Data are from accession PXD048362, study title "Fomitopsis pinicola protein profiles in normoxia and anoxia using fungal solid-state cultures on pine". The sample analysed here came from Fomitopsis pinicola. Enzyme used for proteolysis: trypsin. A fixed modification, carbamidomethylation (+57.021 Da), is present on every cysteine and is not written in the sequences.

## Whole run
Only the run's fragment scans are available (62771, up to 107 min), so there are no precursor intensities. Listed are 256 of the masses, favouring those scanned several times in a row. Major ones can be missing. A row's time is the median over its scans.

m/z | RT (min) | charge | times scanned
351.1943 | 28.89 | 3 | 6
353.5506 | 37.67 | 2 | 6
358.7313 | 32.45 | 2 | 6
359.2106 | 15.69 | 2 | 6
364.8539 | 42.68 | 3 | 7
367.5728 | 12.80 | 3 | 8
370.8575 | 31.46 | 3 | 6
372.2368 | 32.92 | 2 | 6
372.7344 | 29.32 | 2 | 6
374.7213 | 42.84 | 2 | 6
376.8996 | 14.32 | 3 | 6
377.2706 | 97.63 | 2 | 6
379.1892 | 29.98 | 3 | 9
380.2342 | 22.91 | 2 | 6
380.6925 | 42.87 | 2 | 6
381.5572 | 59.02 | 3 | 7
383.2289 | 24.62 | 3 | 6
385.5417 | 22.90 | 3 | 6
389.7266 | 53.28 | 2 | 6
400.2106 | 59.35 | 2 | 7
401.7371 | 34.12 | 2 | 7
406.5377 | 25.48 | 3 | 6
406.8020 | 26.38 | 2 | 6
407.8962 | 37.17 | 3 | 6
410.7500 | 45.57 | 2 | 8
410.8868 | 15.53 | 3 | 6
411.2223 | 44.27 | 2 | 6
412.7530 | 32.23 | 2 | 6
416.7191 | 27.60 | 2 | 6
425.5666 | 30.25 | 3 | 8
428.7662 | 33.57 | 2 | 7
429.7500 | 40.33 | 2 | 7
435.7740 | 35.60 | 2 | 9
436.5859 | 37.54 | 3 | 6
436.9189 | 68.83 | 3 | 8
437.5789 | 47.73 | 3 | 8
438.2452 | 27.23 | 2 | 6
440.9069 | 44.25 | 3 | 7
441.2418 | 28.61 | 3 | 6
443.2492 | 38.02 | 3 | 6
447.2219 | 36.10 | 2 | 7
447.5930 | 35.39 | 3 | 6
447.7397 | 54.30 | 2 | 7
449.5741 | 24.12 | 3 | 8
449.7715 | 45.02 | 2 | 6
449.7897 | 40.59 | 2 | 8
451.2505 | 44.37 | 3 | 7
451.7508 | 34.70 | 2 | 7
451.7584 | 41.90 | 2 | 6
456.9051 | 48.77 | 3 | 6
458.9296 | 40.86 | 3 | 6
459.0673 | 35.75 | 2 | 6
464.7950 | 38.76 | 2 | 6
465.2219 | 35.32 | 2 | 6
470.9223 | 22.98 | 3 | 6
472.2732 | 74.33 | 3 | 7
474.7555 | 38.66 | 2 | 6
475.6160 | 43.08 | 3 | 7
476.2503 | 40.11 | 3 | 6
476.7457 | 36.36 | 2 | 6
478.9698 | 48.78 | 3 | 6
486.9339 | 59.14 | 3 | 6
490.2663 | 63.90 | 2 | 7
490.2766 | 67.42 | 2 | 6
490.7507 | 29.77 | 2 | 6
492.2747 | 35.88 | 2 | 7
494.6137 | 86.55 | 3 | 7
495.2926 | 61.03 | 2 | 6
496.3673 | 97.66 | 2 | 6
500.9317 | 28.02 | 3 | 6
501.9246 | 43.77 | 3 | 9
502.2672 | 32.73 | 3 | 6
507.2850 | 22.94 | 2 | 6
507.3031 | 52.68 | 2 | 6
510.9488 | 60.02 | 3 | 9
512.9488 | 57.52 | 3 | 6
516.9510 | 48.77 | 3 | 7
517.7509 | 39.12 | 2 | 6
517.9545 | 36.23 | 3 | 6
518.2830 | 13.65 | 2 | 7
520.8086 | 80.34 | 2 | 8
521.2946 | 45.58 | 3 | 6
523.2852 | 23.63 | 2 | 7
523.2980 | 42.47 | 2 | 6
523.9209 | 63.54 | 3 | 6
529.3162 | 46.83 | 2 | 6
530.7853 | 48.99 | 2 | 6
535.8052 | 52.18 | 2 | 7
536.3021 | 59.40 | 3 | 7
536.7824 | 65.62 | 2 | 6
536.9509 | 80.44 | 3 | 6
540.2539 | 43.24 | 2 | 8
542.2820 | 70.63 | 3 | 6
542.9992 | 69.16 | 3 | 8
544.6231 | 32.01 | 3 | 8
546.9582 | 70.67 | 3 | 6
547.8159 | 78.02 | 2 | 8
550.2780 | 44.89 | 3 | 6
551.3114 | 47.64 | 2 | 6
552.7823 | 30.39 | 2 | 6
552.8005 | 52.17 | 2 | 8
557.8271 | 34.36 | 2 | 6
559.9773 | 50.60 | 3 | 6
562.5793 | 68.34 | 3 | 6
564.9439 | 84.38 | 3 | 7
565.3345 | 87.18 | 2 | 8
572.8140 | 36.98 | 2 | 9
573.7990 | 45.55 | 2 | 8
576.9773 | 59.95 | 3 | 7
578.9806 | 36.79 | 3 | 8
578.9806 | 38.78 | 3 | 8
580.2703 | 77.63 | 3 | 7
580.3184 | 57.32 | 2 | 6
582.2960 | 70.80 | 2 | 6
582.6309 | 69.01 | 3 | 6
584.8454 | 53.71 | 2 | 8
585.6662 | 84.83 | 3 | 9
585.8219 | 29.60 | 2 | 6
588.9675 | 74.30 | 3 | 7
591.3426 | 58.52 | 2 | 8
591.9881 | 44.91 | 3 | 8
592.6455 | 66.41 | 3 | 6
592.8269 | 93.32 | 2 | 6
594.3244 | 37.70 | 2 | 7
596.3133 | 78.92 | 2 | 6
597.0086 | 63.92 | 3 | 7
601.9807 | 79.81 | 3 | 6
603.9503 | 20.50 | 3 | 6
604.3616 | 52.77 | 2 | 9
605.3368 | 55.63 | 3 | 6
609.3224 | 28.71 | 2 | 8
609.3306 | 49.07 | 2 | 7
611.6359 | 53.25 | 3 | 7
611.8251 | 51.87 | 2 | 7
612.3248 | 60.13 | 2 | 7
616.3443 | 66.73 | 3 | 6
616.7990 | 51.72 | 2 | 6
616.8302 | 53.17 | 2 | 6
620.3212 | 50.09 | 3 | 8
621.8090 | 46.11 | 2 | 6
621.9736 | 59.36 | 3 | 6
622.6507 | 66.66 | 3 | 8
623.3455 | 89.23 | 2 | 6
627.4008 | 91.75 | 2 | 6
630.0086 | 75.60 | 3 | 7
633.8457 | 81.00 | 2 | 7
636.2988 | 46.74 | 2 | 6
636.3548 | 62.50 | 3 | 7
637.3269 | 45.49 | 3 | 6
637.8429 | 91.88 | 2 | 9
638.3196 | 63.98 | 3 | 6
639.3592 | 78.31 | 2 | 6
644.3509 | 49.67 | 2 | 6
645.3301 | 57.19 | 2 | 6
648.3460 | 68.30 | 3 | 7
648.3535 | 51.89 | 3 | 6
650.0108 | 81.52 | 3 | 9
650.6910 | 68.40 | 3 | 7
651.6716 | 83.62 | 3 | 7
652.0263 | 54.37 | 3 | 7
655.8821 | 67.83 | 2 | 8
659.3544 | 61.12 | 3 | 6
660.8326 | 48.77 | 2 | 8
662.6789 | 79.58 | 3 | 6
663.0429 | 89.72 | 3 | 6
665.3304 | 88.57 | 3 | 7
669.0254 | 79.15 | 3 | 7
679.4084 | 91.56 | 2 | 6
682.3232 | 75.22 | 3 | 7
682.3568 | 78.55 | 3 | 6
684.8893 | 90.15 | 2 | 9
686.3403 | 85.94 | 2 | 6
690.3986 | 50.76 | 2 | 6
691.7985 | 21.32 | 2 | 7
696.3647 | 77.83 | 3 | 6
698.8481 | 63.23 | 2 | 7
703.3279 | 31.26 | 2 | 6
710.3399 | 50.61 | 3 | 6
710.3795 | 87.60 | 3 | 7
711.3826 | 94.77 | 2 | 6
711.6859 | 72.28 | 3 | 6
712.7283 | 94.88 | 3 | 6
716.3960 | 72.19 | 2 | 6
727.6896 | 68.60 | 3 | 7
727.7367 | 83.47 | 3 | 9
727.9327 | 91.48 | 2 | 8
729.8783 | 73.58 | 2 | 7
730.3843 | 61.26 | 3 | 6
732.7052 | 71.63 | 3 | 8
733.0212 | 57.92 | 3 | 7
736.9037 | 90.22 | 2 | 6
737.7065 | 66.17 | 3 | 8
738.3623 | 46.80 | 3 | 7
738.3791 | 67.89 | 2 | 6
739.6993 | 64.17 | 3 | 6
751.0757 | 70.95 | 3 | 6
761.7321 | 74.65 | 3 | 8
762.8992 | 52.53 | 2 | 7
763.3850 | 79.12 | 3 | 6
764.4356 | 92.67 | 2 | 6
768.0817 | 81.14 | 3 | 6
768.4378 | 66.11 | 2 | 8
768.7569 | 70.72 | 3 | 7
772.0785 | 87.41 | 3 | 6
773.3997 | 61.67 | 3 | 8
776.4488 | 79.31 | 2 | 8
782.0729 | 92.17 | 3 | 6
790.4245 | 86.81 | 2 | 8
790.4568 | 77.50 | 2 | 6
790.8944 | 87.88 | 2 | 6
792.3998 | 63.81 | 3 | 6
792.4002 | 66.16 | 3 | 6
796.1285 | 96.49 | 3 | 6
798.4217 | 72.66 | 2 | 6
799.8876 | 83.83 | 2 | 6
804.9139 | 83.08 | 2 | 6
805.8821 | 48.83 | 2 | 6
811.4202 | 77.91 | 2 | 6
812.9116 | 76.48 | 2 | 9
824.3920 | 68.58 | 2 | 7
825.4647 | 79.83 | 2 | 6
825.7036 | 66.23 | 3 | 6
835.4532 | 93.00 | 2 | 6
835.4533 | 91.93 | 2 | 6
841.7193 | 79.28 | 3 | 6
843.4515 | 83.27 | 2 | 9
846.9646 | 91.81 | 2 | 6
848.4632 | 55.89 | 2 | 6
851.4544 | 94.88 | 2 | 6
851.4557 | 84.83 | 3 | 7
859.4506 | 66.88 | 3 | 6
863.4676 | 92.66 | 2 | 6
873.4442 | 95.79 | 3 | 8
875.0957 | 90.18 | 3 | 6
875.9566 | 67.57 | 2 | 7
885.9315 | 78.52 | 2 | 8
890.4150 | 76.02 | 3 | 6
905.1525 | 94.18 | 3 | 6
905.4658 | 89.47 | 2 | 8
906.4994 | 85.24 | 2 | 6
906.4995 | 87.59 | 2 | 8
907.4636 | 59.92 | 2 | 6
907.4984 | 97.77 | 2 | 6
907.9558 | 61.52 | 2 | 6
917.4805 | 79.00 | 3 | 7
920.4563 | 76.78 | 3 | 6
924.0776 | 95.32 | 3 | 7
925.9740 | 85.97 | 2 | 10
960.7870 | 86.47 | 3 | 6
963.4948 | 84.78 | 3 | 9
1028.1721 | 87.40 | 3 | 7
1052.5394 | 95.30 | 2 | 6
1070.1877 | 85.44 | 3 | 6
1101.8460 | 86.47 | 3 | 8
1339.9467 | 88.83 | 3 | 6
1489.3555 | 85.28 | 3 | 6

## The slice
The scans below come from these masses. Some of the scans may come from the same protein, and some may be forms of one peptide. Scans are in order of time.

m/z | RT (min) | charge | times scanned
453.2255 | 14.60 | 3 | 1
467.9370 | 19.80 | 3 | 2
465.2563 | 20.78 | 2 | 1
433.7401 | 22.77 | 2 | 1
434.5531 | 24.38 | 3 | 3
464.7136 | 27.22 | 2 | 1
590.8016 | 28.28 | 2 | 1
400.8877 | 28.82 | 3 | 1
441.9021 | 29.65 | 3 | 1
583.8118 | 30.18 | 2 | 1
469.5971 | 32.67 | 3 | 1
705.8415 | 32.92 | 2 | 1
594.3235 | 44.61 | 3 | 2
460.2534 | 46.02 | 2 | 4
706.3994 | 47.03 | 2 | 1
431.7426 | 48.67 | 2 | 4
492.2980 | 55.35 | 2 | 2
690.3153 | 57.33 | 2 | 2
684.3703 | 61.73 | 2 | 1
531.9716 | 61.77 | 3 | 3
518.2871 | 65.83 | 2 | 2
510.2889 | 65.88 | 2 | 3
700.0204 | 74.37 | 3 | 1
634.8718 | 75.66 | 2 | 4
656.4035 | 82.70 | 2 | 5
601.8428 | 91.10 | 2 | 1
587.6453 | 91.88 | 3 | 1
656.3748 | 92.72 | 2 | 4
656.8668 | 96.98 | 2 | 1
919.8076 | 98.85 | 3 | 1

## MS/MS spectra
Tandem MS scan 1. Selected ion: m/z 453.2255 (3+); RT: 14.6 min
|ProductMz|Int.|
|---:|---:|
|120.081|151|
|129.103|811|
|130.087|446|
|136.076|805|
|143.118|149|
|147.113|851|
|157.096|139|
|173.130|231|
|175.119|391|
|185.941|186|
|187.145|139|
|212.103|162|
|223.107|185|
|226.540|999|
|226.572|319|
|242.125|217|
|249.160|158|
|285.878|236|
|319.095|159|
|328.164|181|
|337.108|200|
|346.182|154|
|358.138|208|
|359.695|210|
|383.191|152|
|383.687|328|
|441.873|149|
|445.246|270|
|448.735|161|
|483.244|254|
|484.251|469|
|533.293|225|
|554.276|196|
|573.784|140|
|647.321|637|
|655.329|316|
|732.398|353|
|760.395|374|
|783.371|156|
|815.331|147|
Ion assignments: [(136.076, "Y immonium"), (175.119, "y1+"), (212.103, "b2+"), (242.125, "y4++"), (328.164, "y6++"), (346.182, "y3+"), (383.191, "y7-H2O++"), (383.687, "y7-NH3++"), (448.735, "y8++"), (483.244, "y4+"), (554.276, "y5+"), (573.784, "y10++"), (655.329, "y6+"), (783.371, "y7+")]
Likeliest peptide: NPSYIQTAHGNR - 99%
From: Delta(24(24(1)))-sterol reductase (FOMPIDRAFT_1024448, S8E115, Fomitopsis schrenkii)

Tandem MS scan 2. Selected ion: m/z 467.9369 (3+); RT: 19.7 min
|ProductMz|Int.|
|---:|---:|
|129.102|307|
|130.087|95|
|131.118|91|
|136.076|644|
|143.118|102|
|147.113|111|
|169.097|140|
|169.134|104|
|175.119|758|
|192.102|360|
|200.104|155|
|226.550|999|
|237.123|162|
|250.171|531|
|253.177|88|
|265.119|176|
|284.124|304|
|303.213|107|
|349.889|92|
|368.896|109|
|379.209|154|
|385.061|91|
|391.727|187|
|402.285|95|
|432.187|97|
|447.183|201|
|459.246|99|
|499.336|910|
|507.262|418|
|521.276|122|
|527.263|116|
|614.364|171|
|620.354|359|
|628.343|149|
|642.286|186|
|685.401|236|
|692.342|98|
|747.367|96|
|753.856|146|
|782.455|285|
Ion assignments: [(143.118, "a2+"), (169.097, "internal-PA"), (175.119, "y1+"), (200.104, "internal-AQ"), (250.171, "y4++"), (284.124, "internal-PAD"), (303.213, "y2+"), (379.209, "b4+"), (391.727, "y7++"), (402.285, "y3+"), (499.336, "y4+"), (507.262, "b5+"), (614.364, "y5+"), (620.354, "b6+"), (685.401, "y6+"), (782.455, "y7+")]
Likeliest peptide: VAHAQLPADPVKR - 99%
From: Acyl-CoA dehydrogenase NM domain-like protein (FOMPIDRAFT_1022729, S8FX83, Fomitopsis schrenkii)

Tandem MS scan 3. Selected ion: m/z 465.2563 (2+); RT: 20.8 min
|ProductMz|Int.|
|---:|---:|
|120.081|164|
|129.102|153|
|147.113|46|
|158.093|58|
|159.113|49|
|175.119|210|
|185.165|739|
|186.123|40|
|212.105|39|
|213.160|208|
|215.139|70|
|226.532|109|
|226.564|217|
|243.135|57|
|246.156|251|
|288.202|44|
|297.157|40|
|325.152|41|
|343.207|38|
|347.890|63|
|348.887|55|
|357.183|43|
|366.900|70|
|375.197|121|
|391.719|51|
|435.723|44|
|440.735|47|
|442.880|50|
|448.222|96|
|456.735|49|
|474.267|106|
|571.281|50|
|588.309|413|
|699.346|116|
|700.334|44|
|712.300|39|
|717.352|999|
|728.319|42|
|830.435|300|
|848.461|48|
Ion assignments: [(158.093, "y1-NH3+"), (175.119, "y1+"), (185.165, "a2+"), (213.160, "b2+"), (215.139, "internal-LE-CO"), (243.135, "internal-LE"), (246.156, "y2+"), (375.197, "y3+"), (474.267, "y4+"), (571.281, "y5-NH3+"), (588.309, "y5+"), (699.346, "y6-H2O+"), (717.352, "y6+"), (830.435, "y7+")]
Likeliest peptide: VLENVEAR - 99%
From: 4-aminobutyrate aminotransferase (FOMPIDRAFT_38932, S8G2K4, Fomitopsis schrenkii)

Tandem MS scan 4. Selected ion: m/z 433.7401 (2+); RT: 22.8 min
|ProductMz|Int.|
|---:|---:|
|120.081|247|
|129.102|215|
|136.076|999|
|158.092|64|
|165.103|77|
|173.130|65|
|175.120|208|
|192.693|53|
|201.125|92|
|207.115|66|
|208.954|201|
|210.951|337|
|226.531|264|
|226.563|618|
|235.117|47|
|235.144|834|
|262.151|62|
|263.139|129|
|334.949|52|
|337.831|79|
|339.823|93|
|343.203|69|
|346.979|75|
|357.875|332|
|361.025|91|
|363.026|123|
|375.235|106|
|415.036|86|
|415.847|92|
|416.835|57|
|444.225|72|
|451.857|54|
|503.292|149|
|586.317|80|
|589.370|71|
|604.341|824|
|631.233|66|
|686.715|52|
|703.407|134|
Ion assignments: [(136.076, "Y immonium"), (158.092, "y1-NH3+"), (173.130, "internal-VT-CO"), (175.120, "y1+"), (201.125, "internal-VT"), (235.144, "a2+"), (262.151, "y2+"), (263.139, "b2+"), (343.203, "y7-H2O++"), (375.235, "y3+"), (503.292, "y5+"), (604.341, "y6+"), (703.407, "y7+")]
Likeliest peptide: YVTAGLSR - 99%
From: 4-aminobutyrate aminotransferase (FOMPIDRAFT_38932, S8G2K4, Fomitopsis schrenkii)

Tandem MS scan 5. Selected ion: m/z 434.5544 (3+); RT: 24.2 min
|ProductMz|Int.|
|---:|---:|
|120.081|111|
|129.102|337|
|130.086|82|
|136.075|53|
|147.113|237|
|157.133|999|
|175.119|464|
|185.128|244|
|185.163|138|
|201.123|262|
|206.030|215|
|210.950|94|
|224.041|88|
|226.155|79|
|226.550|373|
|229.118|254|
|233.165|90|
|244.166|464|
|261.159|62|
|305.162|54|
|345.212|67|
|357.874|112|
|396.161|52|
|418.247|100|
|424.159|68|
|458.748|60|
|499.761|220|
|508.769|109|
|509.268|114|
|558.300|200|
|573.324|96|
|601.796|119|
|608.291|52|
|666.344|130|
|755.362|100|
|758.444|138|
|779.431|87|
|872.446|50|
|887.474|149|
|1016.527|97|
Ion assignments: [(120.081, "F immonium"), (129.102, "a2+"), (130.086, "y1-NH3+"), (147.113, "y1+"), (201.123, "y2-NH3+"), (424.159, "internal-GNDH"), (458.748, "y8++"), (601.796, "y11++"), (666.344, "y6+"), (779.431, "y7+")]
Likeliest peptide: VGNDHIAFETAK - 90%
From: Mago nashi (FOMPIDRAFT_1026258, S8DSS6, Fomitopsis schrenkii)

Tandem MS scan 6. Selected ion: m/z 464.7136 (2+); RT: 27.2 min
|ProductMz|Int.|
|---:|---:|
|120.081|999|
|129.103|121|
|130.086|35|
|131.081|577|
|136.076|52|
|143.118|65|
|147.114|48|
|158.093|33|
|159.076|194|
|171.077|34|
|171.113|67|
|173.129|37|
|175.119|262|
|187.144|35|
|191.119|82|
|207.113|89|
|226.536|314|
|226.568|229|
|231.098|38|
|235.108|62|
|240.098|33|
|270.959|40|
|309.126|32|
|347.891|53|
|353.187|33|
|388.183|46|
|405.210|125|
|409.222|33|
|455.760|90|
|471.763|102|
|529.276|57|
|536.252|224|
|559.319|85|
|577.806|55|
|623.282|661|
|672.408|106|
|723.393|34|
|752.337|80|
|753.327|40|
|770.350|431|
Ion assignments: [(120.081, "F immonium"), (131.081, "a2+"), (158.093, "y1-NH3+"), (159.076, "b2+"), (175.119, "y1+"), (207.113, "internal-FS-CO"), (231.098, "internal-TE"), (235.108, "internal-FS"), (388.183, "y3-NH3+"), (405.210, "y3+"), (536.252, "y4+"), (623.282, "y5+"), (752.337, "y6-H2O+"), (753.327, "y6-NH3+"), (770.350, "y6+")]
Likeliest peptide: SAFSMTER - 99%
From: Acyl-CoA dehydrogenase NM domain-like protein (FOMPIDRAFT_1022729, S8FX83, Fomitopsis schrenkii)

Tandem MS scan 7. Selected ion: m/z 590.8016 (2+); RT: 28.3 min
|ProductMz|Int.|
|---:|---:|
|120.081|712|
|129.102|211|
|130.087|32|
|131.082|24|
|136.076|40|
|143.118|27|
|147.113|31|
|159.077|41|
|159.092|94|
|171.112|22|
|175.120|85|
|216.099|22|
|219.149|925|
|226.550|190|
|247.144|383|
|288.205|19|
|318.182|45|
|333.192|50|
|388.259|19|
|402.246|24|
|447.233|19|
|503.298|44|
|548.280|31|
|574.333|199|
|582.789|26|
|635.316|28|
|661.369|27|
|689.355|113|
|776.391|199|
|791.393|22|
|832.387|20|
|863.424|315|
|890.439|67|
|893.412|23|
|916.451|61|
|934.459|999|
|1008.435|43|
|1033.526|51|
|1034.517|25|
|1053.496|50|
Ion assignments: [(120.081, "F immonium"), (131.082, "internal-AS-CO"), (143.118, "internal-VA-CO"), (159.077, "internal-AS"), (171.112, "internal-VA"), (175.120, "y1+"), (216.099, "internal-TN"), (219.149, "a2+"), (247.144, "b2+"), (288.205, "y2+"), (318.182, "b3+"), (402.246, "y3+"), (503.298, "y4+"), (574.333, "y5+"), (689.355, "y6+"), (776.391, "y7+"), (863.424, "y8+"), (893.412, "b9+"), (916.451, "y9-H2O+"), (934.459, "y9+"), (1033.526, "y10+")]
Likeliest peptide: FVASSDATNIR - 99%
From: Acyl-CoA dehydrogenase NM domain-like protein (FOMPIDRAFT_1022729, S8FX83, Fomitopsis schrenkii)
Likely co-fragmented peptide: KYNDITNWK (2+), giving y1+ 147.113, y2+ 333.192, y3+ 447.233, y5+ 661.369, y7+ 890.439, y8+ 1053.496

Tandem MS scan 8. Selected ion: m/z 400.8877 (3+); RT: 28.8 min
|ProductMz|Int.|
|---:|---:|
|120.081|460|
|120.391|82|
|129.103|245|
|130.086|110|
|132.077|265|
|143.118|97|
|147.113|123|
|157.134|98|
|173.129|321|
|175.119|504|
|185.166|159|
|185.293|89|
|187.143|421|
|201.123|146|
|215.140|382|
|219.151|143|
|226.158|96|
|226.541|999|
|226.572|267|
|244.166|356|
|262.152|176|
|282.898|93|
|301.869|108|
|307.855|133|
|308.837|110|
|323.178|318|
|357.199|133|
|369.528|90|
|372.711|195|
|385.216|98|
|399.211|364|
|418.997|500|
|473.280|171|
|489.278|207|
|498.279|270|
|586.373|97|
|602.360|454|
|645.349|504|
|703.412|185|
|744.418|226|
Ion assignments: [(120.081, "F immonium"), (175.119, "y1+"), (262.152, "y2+"), (323.178, "y5++"), (372.711, "y6++"), (399.211, "y3+"), (498.279, "y4+"), (645.349, "y5+"), (744.418, "y6+")]
Likeliest peptide: NQTLVFVHSR - 99%
From: RNA helicase (DAEQUDRAFT_767855, A0A165N7X3, Daedalea quercina)

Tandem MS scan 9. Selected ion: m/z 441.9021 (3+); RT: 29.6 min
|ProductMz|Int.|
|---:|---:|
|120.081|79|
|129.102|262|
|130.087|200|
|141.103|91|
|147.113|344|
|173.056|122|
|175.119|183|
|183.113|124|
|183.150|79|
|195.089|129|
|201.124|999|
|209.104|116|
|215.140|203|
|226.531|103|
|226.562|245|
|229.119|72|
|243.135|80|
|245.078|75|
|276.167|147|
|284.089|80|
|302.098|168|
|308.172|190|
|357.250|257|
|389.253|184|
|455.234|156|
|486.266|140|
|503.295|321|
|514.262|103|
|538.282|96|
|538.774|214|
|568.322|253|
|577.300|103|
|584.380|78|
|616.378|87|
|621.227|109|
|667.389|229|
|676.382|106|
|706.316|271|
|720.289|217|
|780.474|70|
Ion assignments: [(129.102, "y1-H2O+"), (130.087, "y1-NH3+"), (147.113, "y1+"), (215.140, "a2+"), (243.135, "b2+"), (284.089, "internal-EGD-H2O"), (302.098, "internal-EGD"), (455.234, "y4+"), (568.322, "y5+"), (667.389, "y6+"), (780.474, "y7+")]
Likeliest peptide: LEGDEIVINGHK - 99%
From: Acyl-CoA dehydrogenase NM domain-like protein (FOMPIDRAFT_1022729, S8FX83, Fomitopsis schrenkii)

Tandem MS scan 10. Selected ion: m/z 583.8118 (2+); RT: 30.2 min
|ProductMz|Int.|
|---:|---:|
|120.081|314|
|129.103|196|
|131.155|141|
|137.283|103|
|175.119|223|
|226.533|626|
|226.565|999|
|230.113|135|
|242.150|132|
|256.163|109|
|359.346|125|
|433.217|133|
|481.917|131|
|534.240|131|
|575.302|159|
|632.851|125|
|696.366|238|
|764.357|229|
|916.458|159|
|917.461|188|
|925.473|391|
Ion assignments: [(175.119, "y1+"), (242.150, "b2+"), (575.302, "prec-NH3++"), (696.366, "y6+"), (925.473, "y8+")]
Likeliest peptide: LQTQGITSYR - 75% / anything else - 25%
From: Delta(24(24(1)))-sterol reductase (FOMPIDRAFT_1024448, S8E115, Fomitopsis schrenkii), if the peptide is right

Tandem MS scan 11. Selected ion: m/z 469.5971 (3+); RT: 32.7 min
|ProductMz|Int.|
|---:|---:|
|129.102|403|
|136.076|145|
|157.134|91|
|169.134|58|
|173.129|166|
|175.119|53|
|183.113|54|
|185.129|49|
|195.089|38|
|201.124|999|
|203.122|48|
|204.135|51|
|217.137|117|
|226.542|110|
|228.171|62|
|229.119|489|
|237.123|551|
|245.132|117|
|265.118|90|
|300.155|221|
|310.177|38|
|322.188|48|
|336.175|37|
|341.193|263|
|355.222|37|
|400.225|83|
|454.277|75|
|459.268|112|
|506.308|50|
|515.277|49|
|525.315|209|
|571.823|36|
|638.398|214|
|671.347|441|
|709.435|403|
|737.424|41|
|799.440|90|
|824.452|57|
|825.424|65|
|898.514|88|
Ion assignments: [(173.129, "a2+"), (175.119, "y1+"), (183.113, "b2-H2O+"), (201.124, "b2+")]
Likeliest peptide: TVPHTVQIENIR - 60% / anything else - 40%
From: Methyltransferase (FOMPIDRAFT_1156614, S8G2A2, Fomitopsis schrenkii), if the peptide is right
Likely co-fragmented peptide: DLALAIHGK (2+), giving y2+ 204.135, b2+ 229.119, b3+ 300.155, y3+ 341.193, y4+ 454.277, y5+ 525.315, y6+ 638.398, y7+ 709.435

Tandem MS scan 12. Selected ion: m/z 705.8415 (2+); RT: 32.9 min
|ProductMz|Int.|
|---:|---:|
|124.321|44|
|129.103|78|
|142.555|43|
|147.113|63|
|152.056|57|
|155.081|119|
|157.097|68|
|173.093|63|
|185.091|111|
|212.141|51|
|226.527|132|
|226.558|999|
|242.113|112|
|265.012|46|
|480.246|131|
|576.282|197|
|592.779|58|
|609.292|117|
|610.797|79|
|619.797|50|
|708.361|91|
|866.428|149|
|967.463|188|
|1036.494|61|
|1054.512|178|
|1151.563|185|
Ion assignments: [(129.103, "y1-H2O+"), (147.113, "y1+"), (155.081, "b2-H2O+"), (157.097, "internal-SP-CO"), (173.093, "b2+"), (185.091, "internal-SP"), (242.113, "b3-H2O+"), (480.246, "y4+"), (576.282, "y11++"), (609.292, "y5+"), (610.797, "y12-H2O++"), (619.797, "y12++"), (708.361, "y6+"), (866.428, "y8+"), (967.463, "y9+"), (1036.494, "y10-H2O+"), (1054.512, "y10+"), (1151.563, "y11+")]
Likeliest peptide: ATSPSTSAVEFGEK - 99%
From: 4-aminobutyrate aminotransferase (FOMPIDRAFT_38932, S8G2K4, Fomitopsis schrenkii)

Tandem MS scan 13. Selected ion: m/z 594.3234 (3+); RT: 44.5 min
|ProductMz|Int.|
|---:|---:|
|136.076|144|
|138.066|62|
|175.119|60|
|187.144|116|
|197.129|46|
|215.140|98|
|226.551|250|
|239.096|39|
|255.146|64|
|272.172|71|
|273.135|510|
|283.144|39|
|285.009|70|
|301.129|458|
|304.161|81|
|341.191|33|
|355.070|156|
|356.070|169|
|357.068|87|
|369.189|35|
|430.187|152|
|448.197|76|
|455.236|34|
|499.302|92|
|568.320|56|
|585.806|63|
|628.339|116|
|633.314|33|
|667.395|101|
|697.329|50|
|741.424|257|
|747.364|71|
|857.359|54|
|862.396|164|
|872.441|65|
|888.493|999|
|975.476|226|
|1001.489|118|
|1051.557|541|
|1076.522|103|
Against scan 9, the neutral mass is about 457.26 Da heavier. Recurring here: that scan's y4+, y5+ and y6+.
Ion assignments: [(341.191, "y3+"), (455.236, "y4+"), (568.320, "y5+"), (667.395, "y6+"), (872.441, "b8+"), (1001.489, "b9+")]
Likeliest peptide: TSIRLEGDEIVINGHK - 90%
From: Acyl-CoA dehydrogenase NM domain-like protein (FOMPIDRAFT_1022729, S8FX83, Fomitopsis schrenkii)

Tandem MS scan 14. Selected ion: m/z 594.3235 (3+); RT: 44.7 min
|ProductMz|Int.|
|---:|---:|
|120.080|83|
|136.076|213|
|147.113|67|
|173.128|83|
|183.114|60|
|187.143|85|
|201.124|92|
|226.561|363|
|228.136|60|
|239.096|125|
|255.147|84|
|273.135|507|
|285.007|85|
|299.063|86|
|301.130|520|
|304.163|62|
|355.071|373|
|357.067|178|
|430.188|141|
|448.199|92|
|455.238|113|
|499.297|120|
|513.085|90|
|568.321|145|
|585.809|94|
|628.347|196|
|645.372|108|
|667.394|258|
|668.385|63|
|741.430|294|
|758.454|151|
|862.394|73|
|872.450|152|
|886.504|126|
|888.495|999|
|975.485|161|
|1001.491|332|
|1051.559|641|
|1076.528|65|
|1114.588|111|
The same precursor as scan 13 and at about the same time. The peaks in common include scan 13's b8+, b9+, y4+, y5+ and y6+.
Ion assignments: [(147.113, "y1+"), (455.238, "y4+"), (568.321, "y5+"), (667.394, "y6+"), (872.450, "b8+"), (1001.491, "b9+"), (1114.588, "b10+")]
Likeliest peptide: TSIRLEGDEIVINGHK - 90%
From: Acyl-CoA dehydrogenase NM domain-like protein (FOMPIDRAFT_1022729, S8FX83, Fomitopsis schrenkii)

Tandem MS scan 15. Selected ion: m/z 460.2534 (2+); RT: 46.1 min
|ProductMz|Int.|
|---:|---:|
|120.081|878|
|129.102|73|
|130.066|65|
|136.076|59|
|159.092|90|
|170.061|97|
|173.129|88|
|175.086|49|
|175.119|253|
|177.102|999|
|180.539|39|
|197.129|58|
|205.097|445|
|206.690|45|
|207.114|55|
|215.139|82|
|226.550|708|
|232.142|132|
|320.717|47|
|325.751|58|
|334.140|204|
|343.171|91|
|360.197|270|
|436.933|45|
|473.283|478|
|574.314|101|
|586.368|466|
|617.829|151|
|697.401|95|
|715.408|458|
Ion assignments: [(120.081, "F immonium"), (175.119, "y1+"), (177.102, "a2+"), (205.097, "b2+"), (232.142, "y2+"), (334.140, "b3+"), (343.171, "y3-NH3+"), (360.197, "y3+"), (473.283, "y4+"), (586.368, "y5+"), (697.401, "y6-H2O+"), (715.408, "y6+")]
Likeliest peptide: GFEIIQGR - 99%
From: Acyl-CoA dehydrogenase NM domain-like protein (FOMPIDRAFT_1022729, S8FX83, Fomitopsis schrenkii)

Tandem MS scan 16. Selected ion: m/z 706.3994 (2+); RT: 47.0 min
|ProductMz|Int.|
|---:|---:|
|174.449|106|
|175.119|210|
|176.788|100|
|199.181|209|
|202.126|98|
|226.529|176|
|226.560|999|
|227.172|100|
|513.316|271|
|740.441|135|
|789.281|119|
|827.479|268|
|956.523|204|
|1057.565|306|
Ion assignments: [(175.119, "y1+"), (199.181, "a2+"), (227.172, "b2+"), (513.316, "y4+"), (740.441, "y6+"), (827.479, "y7+"), (956.523, "y8+"), (1057.565, "y9+")]
Likeliest peptide: LLQTESNLPIQR - 99%
From: Ribosome maturation protein SDO1 (FOMPIDRAFT_1026540, S8DQF2, Fomitopsis schrenkii)

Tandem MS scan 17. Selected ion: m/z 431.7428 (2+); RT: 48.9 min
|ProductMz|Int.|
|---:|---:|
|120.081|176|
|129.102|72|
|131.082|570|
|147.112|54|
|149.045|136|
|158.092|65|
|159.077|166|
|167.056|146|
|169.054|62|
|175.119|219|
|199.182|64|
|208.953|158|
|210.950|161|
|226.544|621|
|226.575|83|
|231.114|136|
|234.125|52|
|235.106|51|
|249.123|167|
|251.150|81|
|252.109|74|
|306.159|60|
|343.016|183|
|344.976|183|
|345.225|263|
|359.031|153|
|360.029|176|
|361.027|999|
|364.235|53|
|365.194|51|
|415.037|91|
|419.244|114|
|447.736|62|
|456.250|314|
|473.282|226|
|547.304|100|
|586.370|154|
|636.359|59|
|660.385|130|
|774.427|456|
Ion assignments: [(120.081, "F immonium"), (158.092, "y1-NH3+"), (175.119, "y1+"), (249.123, "a2+"), (345.225, "y3+"), (456.250, "y4-NH3+"), (473.282, "y4+"), (586.370, "y5+")]
Likeliest peptide: EFLQGLR - 95%
From: 4-aminobutyrate aminotransferase (FOMPIDRAFT_38932, S8G2K4, Fomitopsis schrenkii)
Likely co-fragmented peptide: SALLHNIQIMR (3+), giving b2+ 159.077, y2+ 306.159, y3+ 419.244, y4+ 547.304, y5+ 660.385, y6+ 774.427

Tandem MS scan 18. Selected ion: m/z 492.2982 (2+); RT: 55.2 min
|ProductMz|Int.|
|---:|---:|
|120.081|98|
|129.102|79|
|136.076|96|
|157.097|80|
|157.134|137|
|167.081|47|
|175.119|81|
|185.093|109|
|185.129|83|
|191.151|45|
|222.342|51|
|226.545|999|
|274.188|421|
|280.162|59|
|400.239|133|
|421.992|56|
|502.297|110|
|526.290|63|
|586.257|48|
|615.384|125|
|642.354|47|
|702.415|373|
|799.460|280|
Ion assignments: [(157.097, "internal-PS-CO"), (157.134, "a2+"), (167.081, "internal-PS-H2O"), (175.119, "y1+"), (185.093, "internal-PS"), (185.129, "b2+"), (274.188, "y2+"), (400.239, "y7++"), (502.297, "y4+"), (526.290, "internal-PSILD"), (615.384, "y5+"), (702.415, "y6+"), (799.460, "y7+")]
Likeliest peptide: IAPSILDVR - 99%
From: 4-aminobutyrate aminotransferase (FOMPIDRAFT_38932, S8G2K4, Fomitopsis schrenkii)

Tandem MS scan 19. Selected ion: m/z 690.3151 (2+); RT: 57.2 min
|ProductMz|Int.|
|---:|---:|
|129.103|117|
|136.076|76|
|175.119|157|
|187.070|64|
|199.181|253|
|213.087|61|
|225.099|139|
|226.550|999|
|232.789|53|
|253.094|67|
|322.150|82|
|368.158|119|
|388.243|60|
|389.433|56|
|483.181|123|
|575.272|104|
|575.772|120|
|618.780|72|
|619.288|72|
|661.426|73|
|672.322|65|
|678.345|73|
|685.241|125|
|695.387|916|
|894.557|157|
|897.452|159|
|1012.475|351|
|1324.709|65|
Ion assignments: [(136.076, "Y immonium"), (175.119, "y1+"), (213.087, "b2-H2O+"), (225.099, "internal-SH"), (253.094, "internal-HD"), (368.158, "b3+"), (483.181, "b4+"), (575.272, "y9++"), (575.772, "y9++ 13C"), (618.780, "y10++"), (685.241, "b6+"), (695.387, "y5+"), (897.452, "y7+"), (1012.475, "y8+")]
Likeliest peptide: [+42.0106]-TSHDSDPFYLR - 99%
From: Mago nashi (FOMPIDRAFT_1026258, S8DSS6, Fomitopsis schrenkii)

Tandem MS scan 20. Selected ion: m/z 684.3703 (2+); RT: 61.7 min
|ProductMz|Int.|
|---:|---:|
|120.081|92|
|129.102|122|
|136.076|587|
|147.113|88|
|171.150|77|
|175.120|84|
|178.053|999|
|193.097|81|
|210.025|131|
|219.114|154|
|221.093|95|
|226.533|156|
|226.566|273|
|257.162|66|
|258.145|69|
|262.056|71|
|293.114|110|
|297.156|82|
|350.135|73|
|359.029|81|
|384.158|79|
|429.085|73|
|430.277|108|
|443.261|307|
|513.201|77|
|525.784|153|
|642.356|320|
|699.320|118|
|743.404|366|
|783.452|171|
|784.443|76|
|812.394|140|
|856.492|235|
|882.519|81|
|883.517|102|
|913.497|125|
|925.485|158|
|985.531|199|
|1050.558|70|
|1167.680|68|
Ion assignments: [(120.081, "F immonium"), (129.102, "y1-H2O+"), (147.113, "y1+"), (219.114, "b2+"), (257.162, "y2-H2O+"), (258.145, "y2-NH3+"), (297.156, "internal-PAQ"), (443.261, "y4+"), (525.784, "y9++"), (699.320, "b6+"), (812.394, "b7+"), (913.497, "y8+"), (925.485, "b8+"), (1050.558, "y9+")]
Likeliest peptide: AFVHDEILPAQK - 99%
From: Acyl-CoA dehydrogenase NM domain-like protein (FOMPIDRAFT_1022729, S8FX83, Fomitopsis schrenkii)

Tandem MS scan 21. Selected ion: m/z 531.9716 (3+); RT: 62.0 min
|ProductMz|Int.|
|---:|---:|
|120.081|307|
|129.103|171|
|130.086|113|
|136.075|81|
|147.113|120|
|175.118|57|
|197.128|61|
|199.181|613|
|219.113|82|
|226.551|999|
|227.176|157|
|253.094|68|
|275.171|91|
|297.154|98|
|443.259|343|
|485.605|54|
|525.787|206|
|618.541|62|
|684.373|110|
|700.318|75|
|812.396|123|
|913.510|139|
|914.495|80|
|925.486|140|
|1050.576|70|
Against scan 20, the neutral mass is about 226.17 Da heavier. Recurring here: that scan's y1+, y4+, y8+, y9+ and y9++. Shifted by that mass: that scan's b6+ to 925.486 (b8+ here).
Ion assignments: [(120.081, "F immonium"), (129.103, "y1-H2O+"), (130.086, "y1-NH3+"), (147.113, "y1+"), (199.181, "a2+"), (219.113, "internal-AF"), (227.176, "b2+"), (253.094, "internal-HD"), (275.171, "y2+"), (443.259, "y4+"), (525.787, "y9++"), (684.373, "y12++"), (913.510, "y8+"), (925.486, "b8+"), (1050.576, "y9+")]
Likeliest peptide: LIAFVHDEILPAQK - 99%
From: Acyl-CoA dehydrogenase NM domain-like protein (FOMPIDRAFT_1022729, S8FX83, Fomitopsis schrenkii)

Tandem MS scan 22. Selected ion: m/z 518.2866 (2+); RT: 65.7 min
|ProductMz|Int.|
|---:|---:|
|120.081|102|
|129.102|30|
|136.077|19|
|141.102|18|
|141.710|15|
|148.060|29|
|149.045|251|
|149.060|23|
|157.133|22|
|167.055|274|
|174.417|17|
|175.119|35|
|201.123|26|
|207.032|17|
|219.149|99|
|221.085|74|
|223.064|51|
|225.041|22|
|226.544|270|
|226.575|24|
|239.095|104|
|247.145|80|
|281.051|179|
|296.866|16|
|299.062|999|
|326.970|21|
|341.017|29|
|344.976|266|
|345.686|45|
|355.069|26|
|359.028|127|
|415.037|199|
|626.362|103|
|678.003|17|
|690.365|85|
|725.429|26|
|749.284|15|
Ion assignments: [(120.081, "F immonium"), (175.119, "y1+"), (219.149, "a2+"), (247.145, "b2+"), (345.686, "y6++"), (626.362, "y6-CH4SO+"), (690.365, "y6+"), (725.429, "y7-CH4SO+")]
Likeliest peptide: FVVPSM[+15.9949]ALR - 90%
From: Acyl-CoA dehydrogenase NM domain-like protein (FOMPIDRAFT_1022729, S8FX83, Fomitopsis schrenkii)

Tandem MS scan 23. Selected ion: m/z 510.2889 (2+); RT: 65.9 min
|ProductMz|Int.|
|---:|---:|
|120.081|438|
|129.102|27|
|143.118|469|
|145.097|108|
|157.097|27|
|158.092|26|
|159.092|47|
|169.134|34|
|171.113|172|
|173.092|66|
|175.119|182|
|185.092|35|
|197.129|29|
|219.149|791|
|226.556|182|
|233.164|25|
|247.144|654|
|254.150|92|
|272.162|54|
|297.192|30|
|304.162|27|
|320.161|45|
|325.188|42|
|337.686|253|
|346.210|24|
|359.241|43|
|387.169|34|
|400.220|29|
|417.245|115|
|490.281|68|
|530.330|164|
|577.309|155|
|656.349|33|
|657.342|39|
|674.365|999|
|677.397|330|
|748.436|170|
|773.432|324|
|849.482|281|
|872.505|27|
Against scan 22, this peptide measures about 16.00 Da lighter. Shared peaks include that scan's b2+ and y1+. Shifted by that mass, divided by the ion's charge: scan 22's y6+ to 674.365, y6++ to 337.686.
Ion assignments: [(120.081, "F immonium"), (157.097, "internal-PS-CO"), (158.092, "y1-NH3+"), (169.134, "internal-VP-CO"), (175.119, "y1+"), (185.092, "internal-PS"), (197.129, "internal-VP"), (219.149, "a2+"), (247.144, "b2+"), (337.686, "y6++"), (346.210, "b3+"), (359.241, "y3+"), (387.169, "internal-PSMA"), (490.281, "y4+"), (577.309, "y5+"), (656.349, "y6-H2O+"), (657.342, "y6-NH3+"), (674.365, "y6+"), (773.432, "y7+"), (872.505, "y8+")]
Likeliest peptide: FVVPSMALR - 99%
From: Acyl-CoA dehydrogenase NM domain-like protein (FOMPIDRAFT_1022729, S8FX83, Fomitopsis schrenkii)
Likely co-fragmented peptide: GITAFIIER (2+), giving b2+ 171.113, b3+ 272.162, y2+ 304.162, y3+ 417.245, y4+ 530.330, y5+ 677.397, y6+ 748.436, y7+ 849.482

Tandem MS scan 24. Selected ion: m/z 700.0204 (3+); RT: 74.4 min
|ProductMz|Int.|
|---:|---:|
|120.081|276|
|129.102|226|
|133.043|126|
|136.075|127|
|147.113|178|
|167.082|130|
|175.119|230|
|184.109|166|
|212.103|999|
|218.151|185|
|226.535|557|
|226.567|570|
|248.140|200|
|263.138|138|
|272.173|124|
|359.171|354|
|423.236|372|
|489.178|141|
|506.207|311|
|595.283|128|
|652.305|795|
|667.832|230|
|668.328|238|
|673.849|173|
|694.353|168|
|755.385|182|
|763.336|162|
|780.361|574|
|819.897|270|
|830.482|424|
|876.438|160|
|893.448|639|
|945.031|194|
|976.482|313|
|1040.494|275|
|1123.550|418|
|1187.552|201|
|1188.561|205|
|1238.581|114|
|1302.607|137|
Ion assignments: [(120.081, "F immonium"), (129.102, "y1-H2O+"), (133.043, "C(cam) immonium"), (136.075, "Y immonium"), (147.113, "y1+"), (218.151, "y2+"), (248.140, "a2+"), (673.849, "y12++"), (694.353, "prec-NH3+++"), (755.385, "y13++"), (819.897, "y14++"), (876.438, "y15++"), (976.482, "b17++")]
Likeliest peptide: QFAIEYSGVRPDIMCIAK - 90%
From: 4-aminobutyrate aminotransferase (FOMPIDRAFT_38932, S8G2K4, Fomitopsis schrenkii)

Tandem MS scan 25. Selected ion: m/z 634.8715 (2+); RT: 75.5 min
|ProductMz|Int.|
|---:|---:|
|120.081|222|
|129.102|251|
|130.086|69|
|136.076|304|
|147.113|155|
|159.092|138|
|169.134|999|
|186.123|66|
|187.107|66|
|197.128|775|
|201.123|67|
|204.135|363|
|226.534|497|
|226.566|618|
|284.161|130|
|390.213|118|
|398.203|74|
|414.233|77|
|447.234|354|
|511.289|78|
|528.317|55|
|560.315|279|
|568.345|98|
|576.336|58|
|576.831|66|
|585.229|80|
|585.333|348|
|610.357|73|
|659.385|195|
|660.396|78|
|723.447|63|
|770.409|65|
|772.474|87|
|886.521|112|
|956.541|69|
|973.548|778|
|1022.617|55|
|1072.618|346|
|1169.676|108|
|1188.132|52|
Ion assignments: [(129.102, "y1-H2O+"), (130.086, "y1-NH3+"), (147.113, "y1+"), (159.092, "W immonium"), (169.134, "a2+"), (186.123, "y2-H2O+"), (187.107, "y2-NH3+"), (197.128, "b2+"), (204.135, "y2+"), (284.161, "internal-PVS"), (390.213, "y3+"), (398.203, "internal-PVSN"), (414.233, "internal-VSNL"), (447.234, "y4+"), (511.289, "internal-PVSNL"), (560.315, "y5+"), (576.336, "y11-H2O++"), (576.831, "y11-NH3++"), (585.333, "y11++"), (610.357, "b6+"), (659.385, "y6+"), (772.474, "y7+"), (886.521, "y8+"), (973.548, "y9+"), (1072.618, "y10+"), (1169.676, "y11+")]
Likeliest peptide: VPVSNLVLGWGK - 99%
From: Acyl-CoA dehydrogenase NM domain-like protein (FOMPIDRAFT_1022729, S8FX83, Fomitopsis schrenkii)

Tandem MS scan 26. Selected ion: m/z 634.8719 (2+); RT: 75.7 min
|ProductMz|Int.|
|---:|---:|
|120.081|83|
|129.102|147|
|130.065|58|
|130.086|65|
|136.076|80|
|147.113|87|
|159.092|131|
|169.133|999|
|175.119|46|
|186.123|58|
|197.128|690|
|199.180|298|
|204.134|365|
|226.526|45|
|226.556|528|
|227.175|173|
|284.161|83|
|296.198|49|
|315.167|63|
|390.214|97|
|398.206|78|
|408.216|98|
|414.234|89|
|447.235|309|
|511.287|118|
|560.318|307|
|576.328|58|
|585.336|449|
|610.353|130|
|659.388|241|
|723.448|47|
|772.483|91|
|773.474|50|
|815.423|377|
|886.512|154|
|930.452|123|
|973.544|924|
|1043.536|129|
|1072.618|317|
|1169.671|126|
The same precursor as scan 25 and at about the same time. Recurring here: that scan's y4+, y5+, y6+, y8+, y9+, y10+, y11+ and y11++.
Ion assignments: [(129.102, "y1-H2O+"), (130.086, "y1-NH3+"), (147.113, "y1+"), (159.092, "W immonium"), (169.133, "a2+"), (186.123, "y2-H2O+"), (197.128, "b2+"), (204.134, "y2+"), (284.161, "internal-PVS"), (296.198, "b3+"), (315.167, "internal-SNL"), (390.214, "y3+"), (398.206, "internal-PVSN"), (414.234, "internal-VSNL"), (447.235, "y4+"), (511.287, "internal-PVSNL"), (560.318, "y5+"), (576.328, "y11-H2O++"), (585.336, "y11++"), (610.353, "b6+"), (659.388, "y6+"), (886.512, "y8+"), (973.544, "y9+"), (1072.618, "y10+"), (1169.671, "y11+")]
Likeliest peptide: VPVSNLVLGWGK - 99%
From: Acyl-CoA dehydrogenase NM domain-like protein (FOMPIDRAFT_1022729, S8FX83, Fomitopsis schrenkii)

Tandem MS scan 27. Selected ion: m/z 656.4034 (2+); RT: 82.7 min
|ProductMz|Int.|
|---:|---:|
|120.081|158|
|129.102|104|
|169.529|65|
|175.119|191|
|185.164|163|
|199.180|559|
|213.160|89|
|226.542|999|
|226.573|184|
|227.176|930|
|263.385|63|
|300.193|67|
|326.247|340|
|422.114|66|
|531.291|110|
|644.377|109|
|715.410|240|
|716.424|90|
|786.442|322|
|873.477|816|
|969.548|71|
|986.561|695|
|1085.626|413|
Ion assignments: [(175.119, "y1+"), (185.164, "internal-LV-CO"), (199.180, "a2+"), (213.160, "internal-LV"), (227.176, "b2+"), (300.193, "internal-VLS"), (326.247, "b3+"), (531.291, "y4+"), (644.377, "y5+"), (715.410, "y6+"), (786.442, "y7+"), (873.477, "y8+"), (969.548, "y9-NH3+"), (986.561, "y9+"), (1085.626, "y10+")]
Likeliest peptide: LLVLSAALQIDR - 99%
From: Acyl-CoA dehydrogenase NM domain-like protein (FOMPIDRAFT_1022729, S8FX83, Fomitopsis schrenkii)

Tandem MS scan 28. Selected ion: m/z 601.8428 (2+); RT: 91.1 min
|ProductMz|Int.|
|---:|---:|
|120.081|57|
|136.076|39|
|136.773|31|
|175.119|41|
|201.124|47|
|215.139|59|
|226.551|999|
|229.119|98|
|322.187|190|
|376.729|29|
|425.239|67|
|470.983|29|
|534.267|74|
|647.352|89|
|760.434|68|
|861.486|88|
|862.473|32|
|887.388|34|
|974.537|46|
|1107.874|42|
Ion assignments: [(120.081, "F immonium"), (175.119, "y1+"), (201.124, "a2+"), (229.119, "b2+"), (322.187, "y2+"), (425.239, "b4-H2O+"), (534.267, "y4+"), (647.352, "y5+"), (760.434, "y6+"), (861.486, "y7+")]
Likeliest peptide: IDLTIIPDFR - 99%
From: RNA helicase (DAEQUDRAFT_767855, A0A165N7X3, Daedalea quercina)

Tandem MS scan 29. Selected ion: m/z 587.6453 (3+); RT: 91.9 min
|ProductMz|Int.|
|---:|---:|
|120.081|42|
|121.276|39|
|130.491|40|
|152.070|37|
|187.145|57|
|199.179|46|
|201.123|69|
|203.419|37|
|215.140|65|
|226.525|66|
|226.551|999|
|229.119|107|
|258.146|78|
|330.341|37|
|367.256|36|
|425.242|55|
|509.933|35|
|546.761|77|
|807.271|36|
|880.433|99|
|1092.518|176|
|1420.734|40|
Relative to scan 28, this peptide measures about 558.24 Da heavier. Shared peaks include scan 28's b2+. Shifted by that mass: that scan's y2+ to 880.433 (y6+ here), y4+ to 1092.518 (y8+ here).
Ion assignments: [(120.081, "F immonium"), (201.123, "a2+"), (229.119, "b2+"), (258.146, "y2-H2O+"), (425.242, "b4-H2O+"), (546.761, "y8++"), (880.433, "y6+"), (1092.518, "y8+")]
Likeliest peptide: IDLTIIPDFRWDEK - 60% / anything else - 40%
From: RNA helicase (DAEQUDRAFT_767855, A0A165N7X3, Daedalea quercina), if the peptide is right

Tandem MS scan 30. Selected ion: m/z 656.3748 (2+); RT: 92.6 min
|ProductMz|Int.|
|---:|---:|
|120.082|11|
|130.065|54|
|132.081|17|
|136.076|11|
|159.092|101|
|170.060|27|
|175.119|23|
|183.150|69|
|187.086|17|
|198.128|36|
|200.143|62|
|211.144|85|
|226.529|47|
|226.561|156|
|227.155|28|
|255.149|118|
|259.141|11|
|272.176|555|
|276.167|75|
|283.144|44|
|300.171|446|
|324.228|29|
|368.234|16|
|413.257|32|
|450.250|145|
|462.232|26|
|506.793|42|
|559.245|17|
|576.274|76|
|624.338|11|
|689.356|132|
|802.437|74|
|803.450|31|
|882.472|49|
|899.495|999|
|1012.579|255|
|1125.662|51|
Ion assignments: [(159.092, "W immonium"), (175.119, "y1+"), (183.150, "internal-LP-CO"), (211.144, "internal-LP"), (259.141, "y2-NH3+"), (272.176, "a2+"), (276.167, "y2+"), (300.171, "b2+"), (324.228, "internal-LLP"), (413.257, "b3+"), (450.250, "y8++"), (462.232, "y4+"), (506.793, "y9++"), (559.245, "y5-NH3+"), (576.274, "y5+"), (624.338, "internal-PLLNGE"), (689.356, "y6+"), (802.437, "y7+"), (882.472, "y8-NH3+"), (899.495, "y8+"), (1012.579, "y9+"), (1125.662, "y10+")]
Likeliest peptide: WLLPLLNGETR - 99%
From: Acyl-CoA dehydrogenase NM domain-like protein (FOMPIDRAFT_1022729, S8FX83, Fomitopsis schrenkii)

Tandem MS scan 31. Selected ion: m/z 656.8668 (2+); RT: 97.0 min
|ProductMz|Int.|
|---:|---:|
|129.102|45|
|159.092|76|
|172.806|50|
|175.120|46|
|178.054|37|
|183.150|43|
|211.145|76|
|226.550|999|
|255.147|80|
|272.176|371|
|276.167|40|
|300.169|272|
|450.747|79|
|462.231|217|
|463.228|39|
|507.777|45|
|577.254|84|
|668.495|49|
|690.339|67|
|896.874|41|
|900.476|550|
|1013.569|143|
Compared with scan 30, the neutral mass is about 0.98 Da heavier. The peaks in common include that scan's b2+, y1+, y2+ and y4+. Moved by the same mass, divided by the ion's charge: that scan's y5+ to 577.254, y6+ to 690.339, y8+ to 900.476, y8++ to 450.747, y9+ to 1013.569.
Ion assignments: [(159.092, "W immonium"), (175.120, "y1+"), (183.150, "internal-LP-CO"), (211.145, "internal-LP"), (272.176, "a2+"), (276.167, "y2+"), (300.169, "b2+"), (450.747, "y8++"), (462.231, "y4+"), (577.254, "y5+"), (690.339, "y6+"), (900.476, "y8+"), (1013.569, "y9+")]
Likeliest peptide: WLLPLLN[+0.9840]GETR - 99%
From: Acyl-CoA dehydrogenase NM domain-like protein (FOMPIDRAFT_1022729, S8FX83, Fomitopsis schrenkii)

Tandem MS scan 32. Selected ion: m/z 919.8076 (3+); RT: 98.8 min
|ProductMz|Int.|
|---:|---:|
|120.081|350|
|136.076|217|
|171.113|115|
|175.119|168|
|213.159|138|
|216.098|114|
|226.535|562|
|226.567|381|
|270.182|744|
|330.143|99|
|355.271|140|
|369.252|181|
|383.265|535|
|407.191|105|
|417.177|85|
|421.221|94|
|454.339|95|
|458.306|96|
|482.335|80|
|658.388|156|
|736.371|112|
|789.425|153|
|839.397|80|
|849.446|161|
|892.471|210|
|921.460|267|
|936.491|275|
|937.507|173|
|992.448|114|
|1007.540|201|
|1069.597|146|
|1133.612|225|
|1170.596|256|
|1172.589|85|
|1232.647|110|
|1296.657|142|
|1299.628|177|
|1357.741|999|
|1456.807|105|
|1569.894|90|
Ion assignments: [(120.081, "F immonium"), (136.076, "Y immonium"), (175.119, "y1+"), (458.306, "y4+"), (658.388, "y6+"), (789.425, "y7+"), (936.491, "y8+"), (1007.540, "y9+"), (1170.596, "y10+"), (1299.628, "y11+")]
Likeliest peptide: ARYPEFGVPLTNLEYAFMAEILGR - 90%
From: Acyl-CoA dehydrogenase NM domain-like protein (FOMPIDRAFT_1022729, S8FX83, Fomitopsis schrenkii)

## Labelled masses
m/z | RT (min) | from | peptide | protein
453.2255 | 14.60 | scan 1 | NPSYIQTAHGNR | Delta(24(24(1)))-sterol reductase (S8E115)
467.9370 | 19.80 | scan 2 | VAHAQLPADPVKR | Acyl-CoA dehydrogenase NM domain-like protein (S8FX83)
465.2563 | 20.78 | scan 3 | VLENVEAR | 4-aminobutyrate aminotransferase (S8G2K4)
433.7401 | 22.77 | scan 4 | YVTAGLSR | 4-aminobutyrate aminotransferase (S8G2K4)
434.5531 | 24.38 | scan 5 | VGNDHIAFETAK | Mago nashi (S8DSS6)
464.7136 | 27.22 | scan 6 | SAFSMTER | Acyl-CoA dehydrogenase NM domain-like protein (S8FX83)
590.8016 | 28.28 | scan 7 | FVASSDATNIR | Acyl-CoA dehydrogenase NM domain-like protein (S8FX83)
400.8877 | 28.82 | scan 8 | NQTLVFVHSR | RNA helicase (A0A165N7X3)
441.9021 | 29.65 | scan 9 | LEGDEIVINGHK | Acyl-CoA dehydrogenase NM domain-like protein (S8FX83)
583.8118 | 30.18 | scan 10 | LQTQGITSYR (uncertain) | Delta(24(24(1)))-sterol reductase (S8E115), if the peptide is right
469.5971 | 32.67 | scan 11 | TVPHTVQIENIR (uncertain) | Methyltransferase (S8G2A2), if the peptide is right
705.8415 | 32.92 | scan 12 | ATSPSTSAVEFGEK | 4-aminobutyrate aminotransferase (S8G2K4)
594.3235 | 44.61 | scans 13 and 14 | TSIRLEGDEIVINGHK | Acyl-CoA dehydrogenase NM domain-like protein (S8FX83)
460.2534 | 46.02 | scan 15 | GFEIIQGR | Acyl-CoA dehydrogenase NM domain-like protein (S8FX83)
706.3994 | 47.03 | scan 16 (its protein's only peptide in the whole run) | LLQTESNLPIQR | Ribosome maturation protein SDO1 (S8DQF2) (rests on one peptide)
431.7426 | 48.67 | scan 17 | EFLQGLR | 4-aminobutyrate aminotransferase (S8G2K4)
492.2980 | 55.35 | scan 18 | IAPSILDVR | 4-aminobutyrate aminotransferase (S8G2K4)
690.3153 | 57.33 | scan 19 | [+42.0106]-TSHDSDPFYLR | Mago nashi (S8DSS6)
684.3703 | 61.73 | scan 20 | AFVHDEILPAQK | Acyl-CoA dehydrogenase NM domain-like protein (S8FX83)
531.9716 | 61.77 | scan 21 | LIAFVHDEILPAQK | Acyl-CoA dehydrogenase NM domain-like protein (S8FX83)
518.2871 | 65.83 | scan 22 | FVVPSM[+15.9949]ALR | Acyl-CoA dehydrogenase NM domain-like protein (S8FX83)
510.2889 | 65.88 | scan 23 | FVVPSMALR | Acyl-CoA dehydrogenase NM domain-like protein (S8FX83)
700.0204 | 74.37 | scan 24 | QFAIEYSGVRPDIMCIAK | 4-aminobutyrate aminotransferase (S8G2K4)
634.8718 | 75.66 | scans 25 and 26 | VPVSNLVLGWGK | Acyl-CoA dehydrogenase NM domain-like protein (S8FX83)
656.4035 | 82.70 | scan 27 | LLVLSAALQIDR | Acyl-CoA dehydrogenase NM domain-like protein (S8FX83)
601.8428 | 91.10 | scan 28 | IDLTIIPDFR | RNA helicase (A0A165N7X3)
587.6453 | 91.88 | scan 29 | IDLTIIPDFRWDEK (uncertain) | RNA helicase (A0A165N7X3), if the peptide is right
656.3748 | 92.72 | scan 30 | WLLPLLNGETR | Acyl-CoA dehydrogenase NM domain-like protein (S8FX83)
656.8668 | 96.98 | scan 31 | WLLPLLN[+0.9840]GETR | Acyl-CoA dehydrogenase NM domain-like protein (S8FX83)
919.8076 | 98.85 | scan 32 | ARYPEFGVPLTNLEYAFMAEILGR | Acyl-CoA dehydrogenase NM domain-like protein (S8FX83)

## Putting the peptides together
- Scans 2, 6, 7, 9, 13, 14, 15, 20, 21, 22, 23, 25, 26, 27, 30, 31 and 32: 13 peptides of Acyl-CoA dehydrogenase NM domain-like protein (FOMPIDRAFT_1022729, S8FX83, Fomitopsis schrenkii). These scans cover residues 33-59, 87-110, 144-189, 260-279, 340-351 and 366-374 of its 453 residues.
- Scans 3, 4, 12, 17, 18 and 24: 6 peptides of 4-aminobutyrate aminotransferase (FOMPIDRAFT_38932, S8G2K4, Fomitopsis schrenkii). These scans cover residues 2-23, 231-237, 262-279, 331-338 and 355-363 of its 449 residues.
- Scans 5 and 19: 2 peptides of Mago nashi (FOMPIDRAFT_1026258, S8DSS6, Fomitopsis schrenkii). These scans cover residues 2-12 and 95-106 of its 149 residues.
- Scans 8 and 28: 2 peptides of RNA helicase (DAEQUDRAFT_767855, A0A165N7X3, Daedalea quercina). These scans cover residues 732-741 and 1213-1222 of its 2162 residues. Scan 29 may belong here too.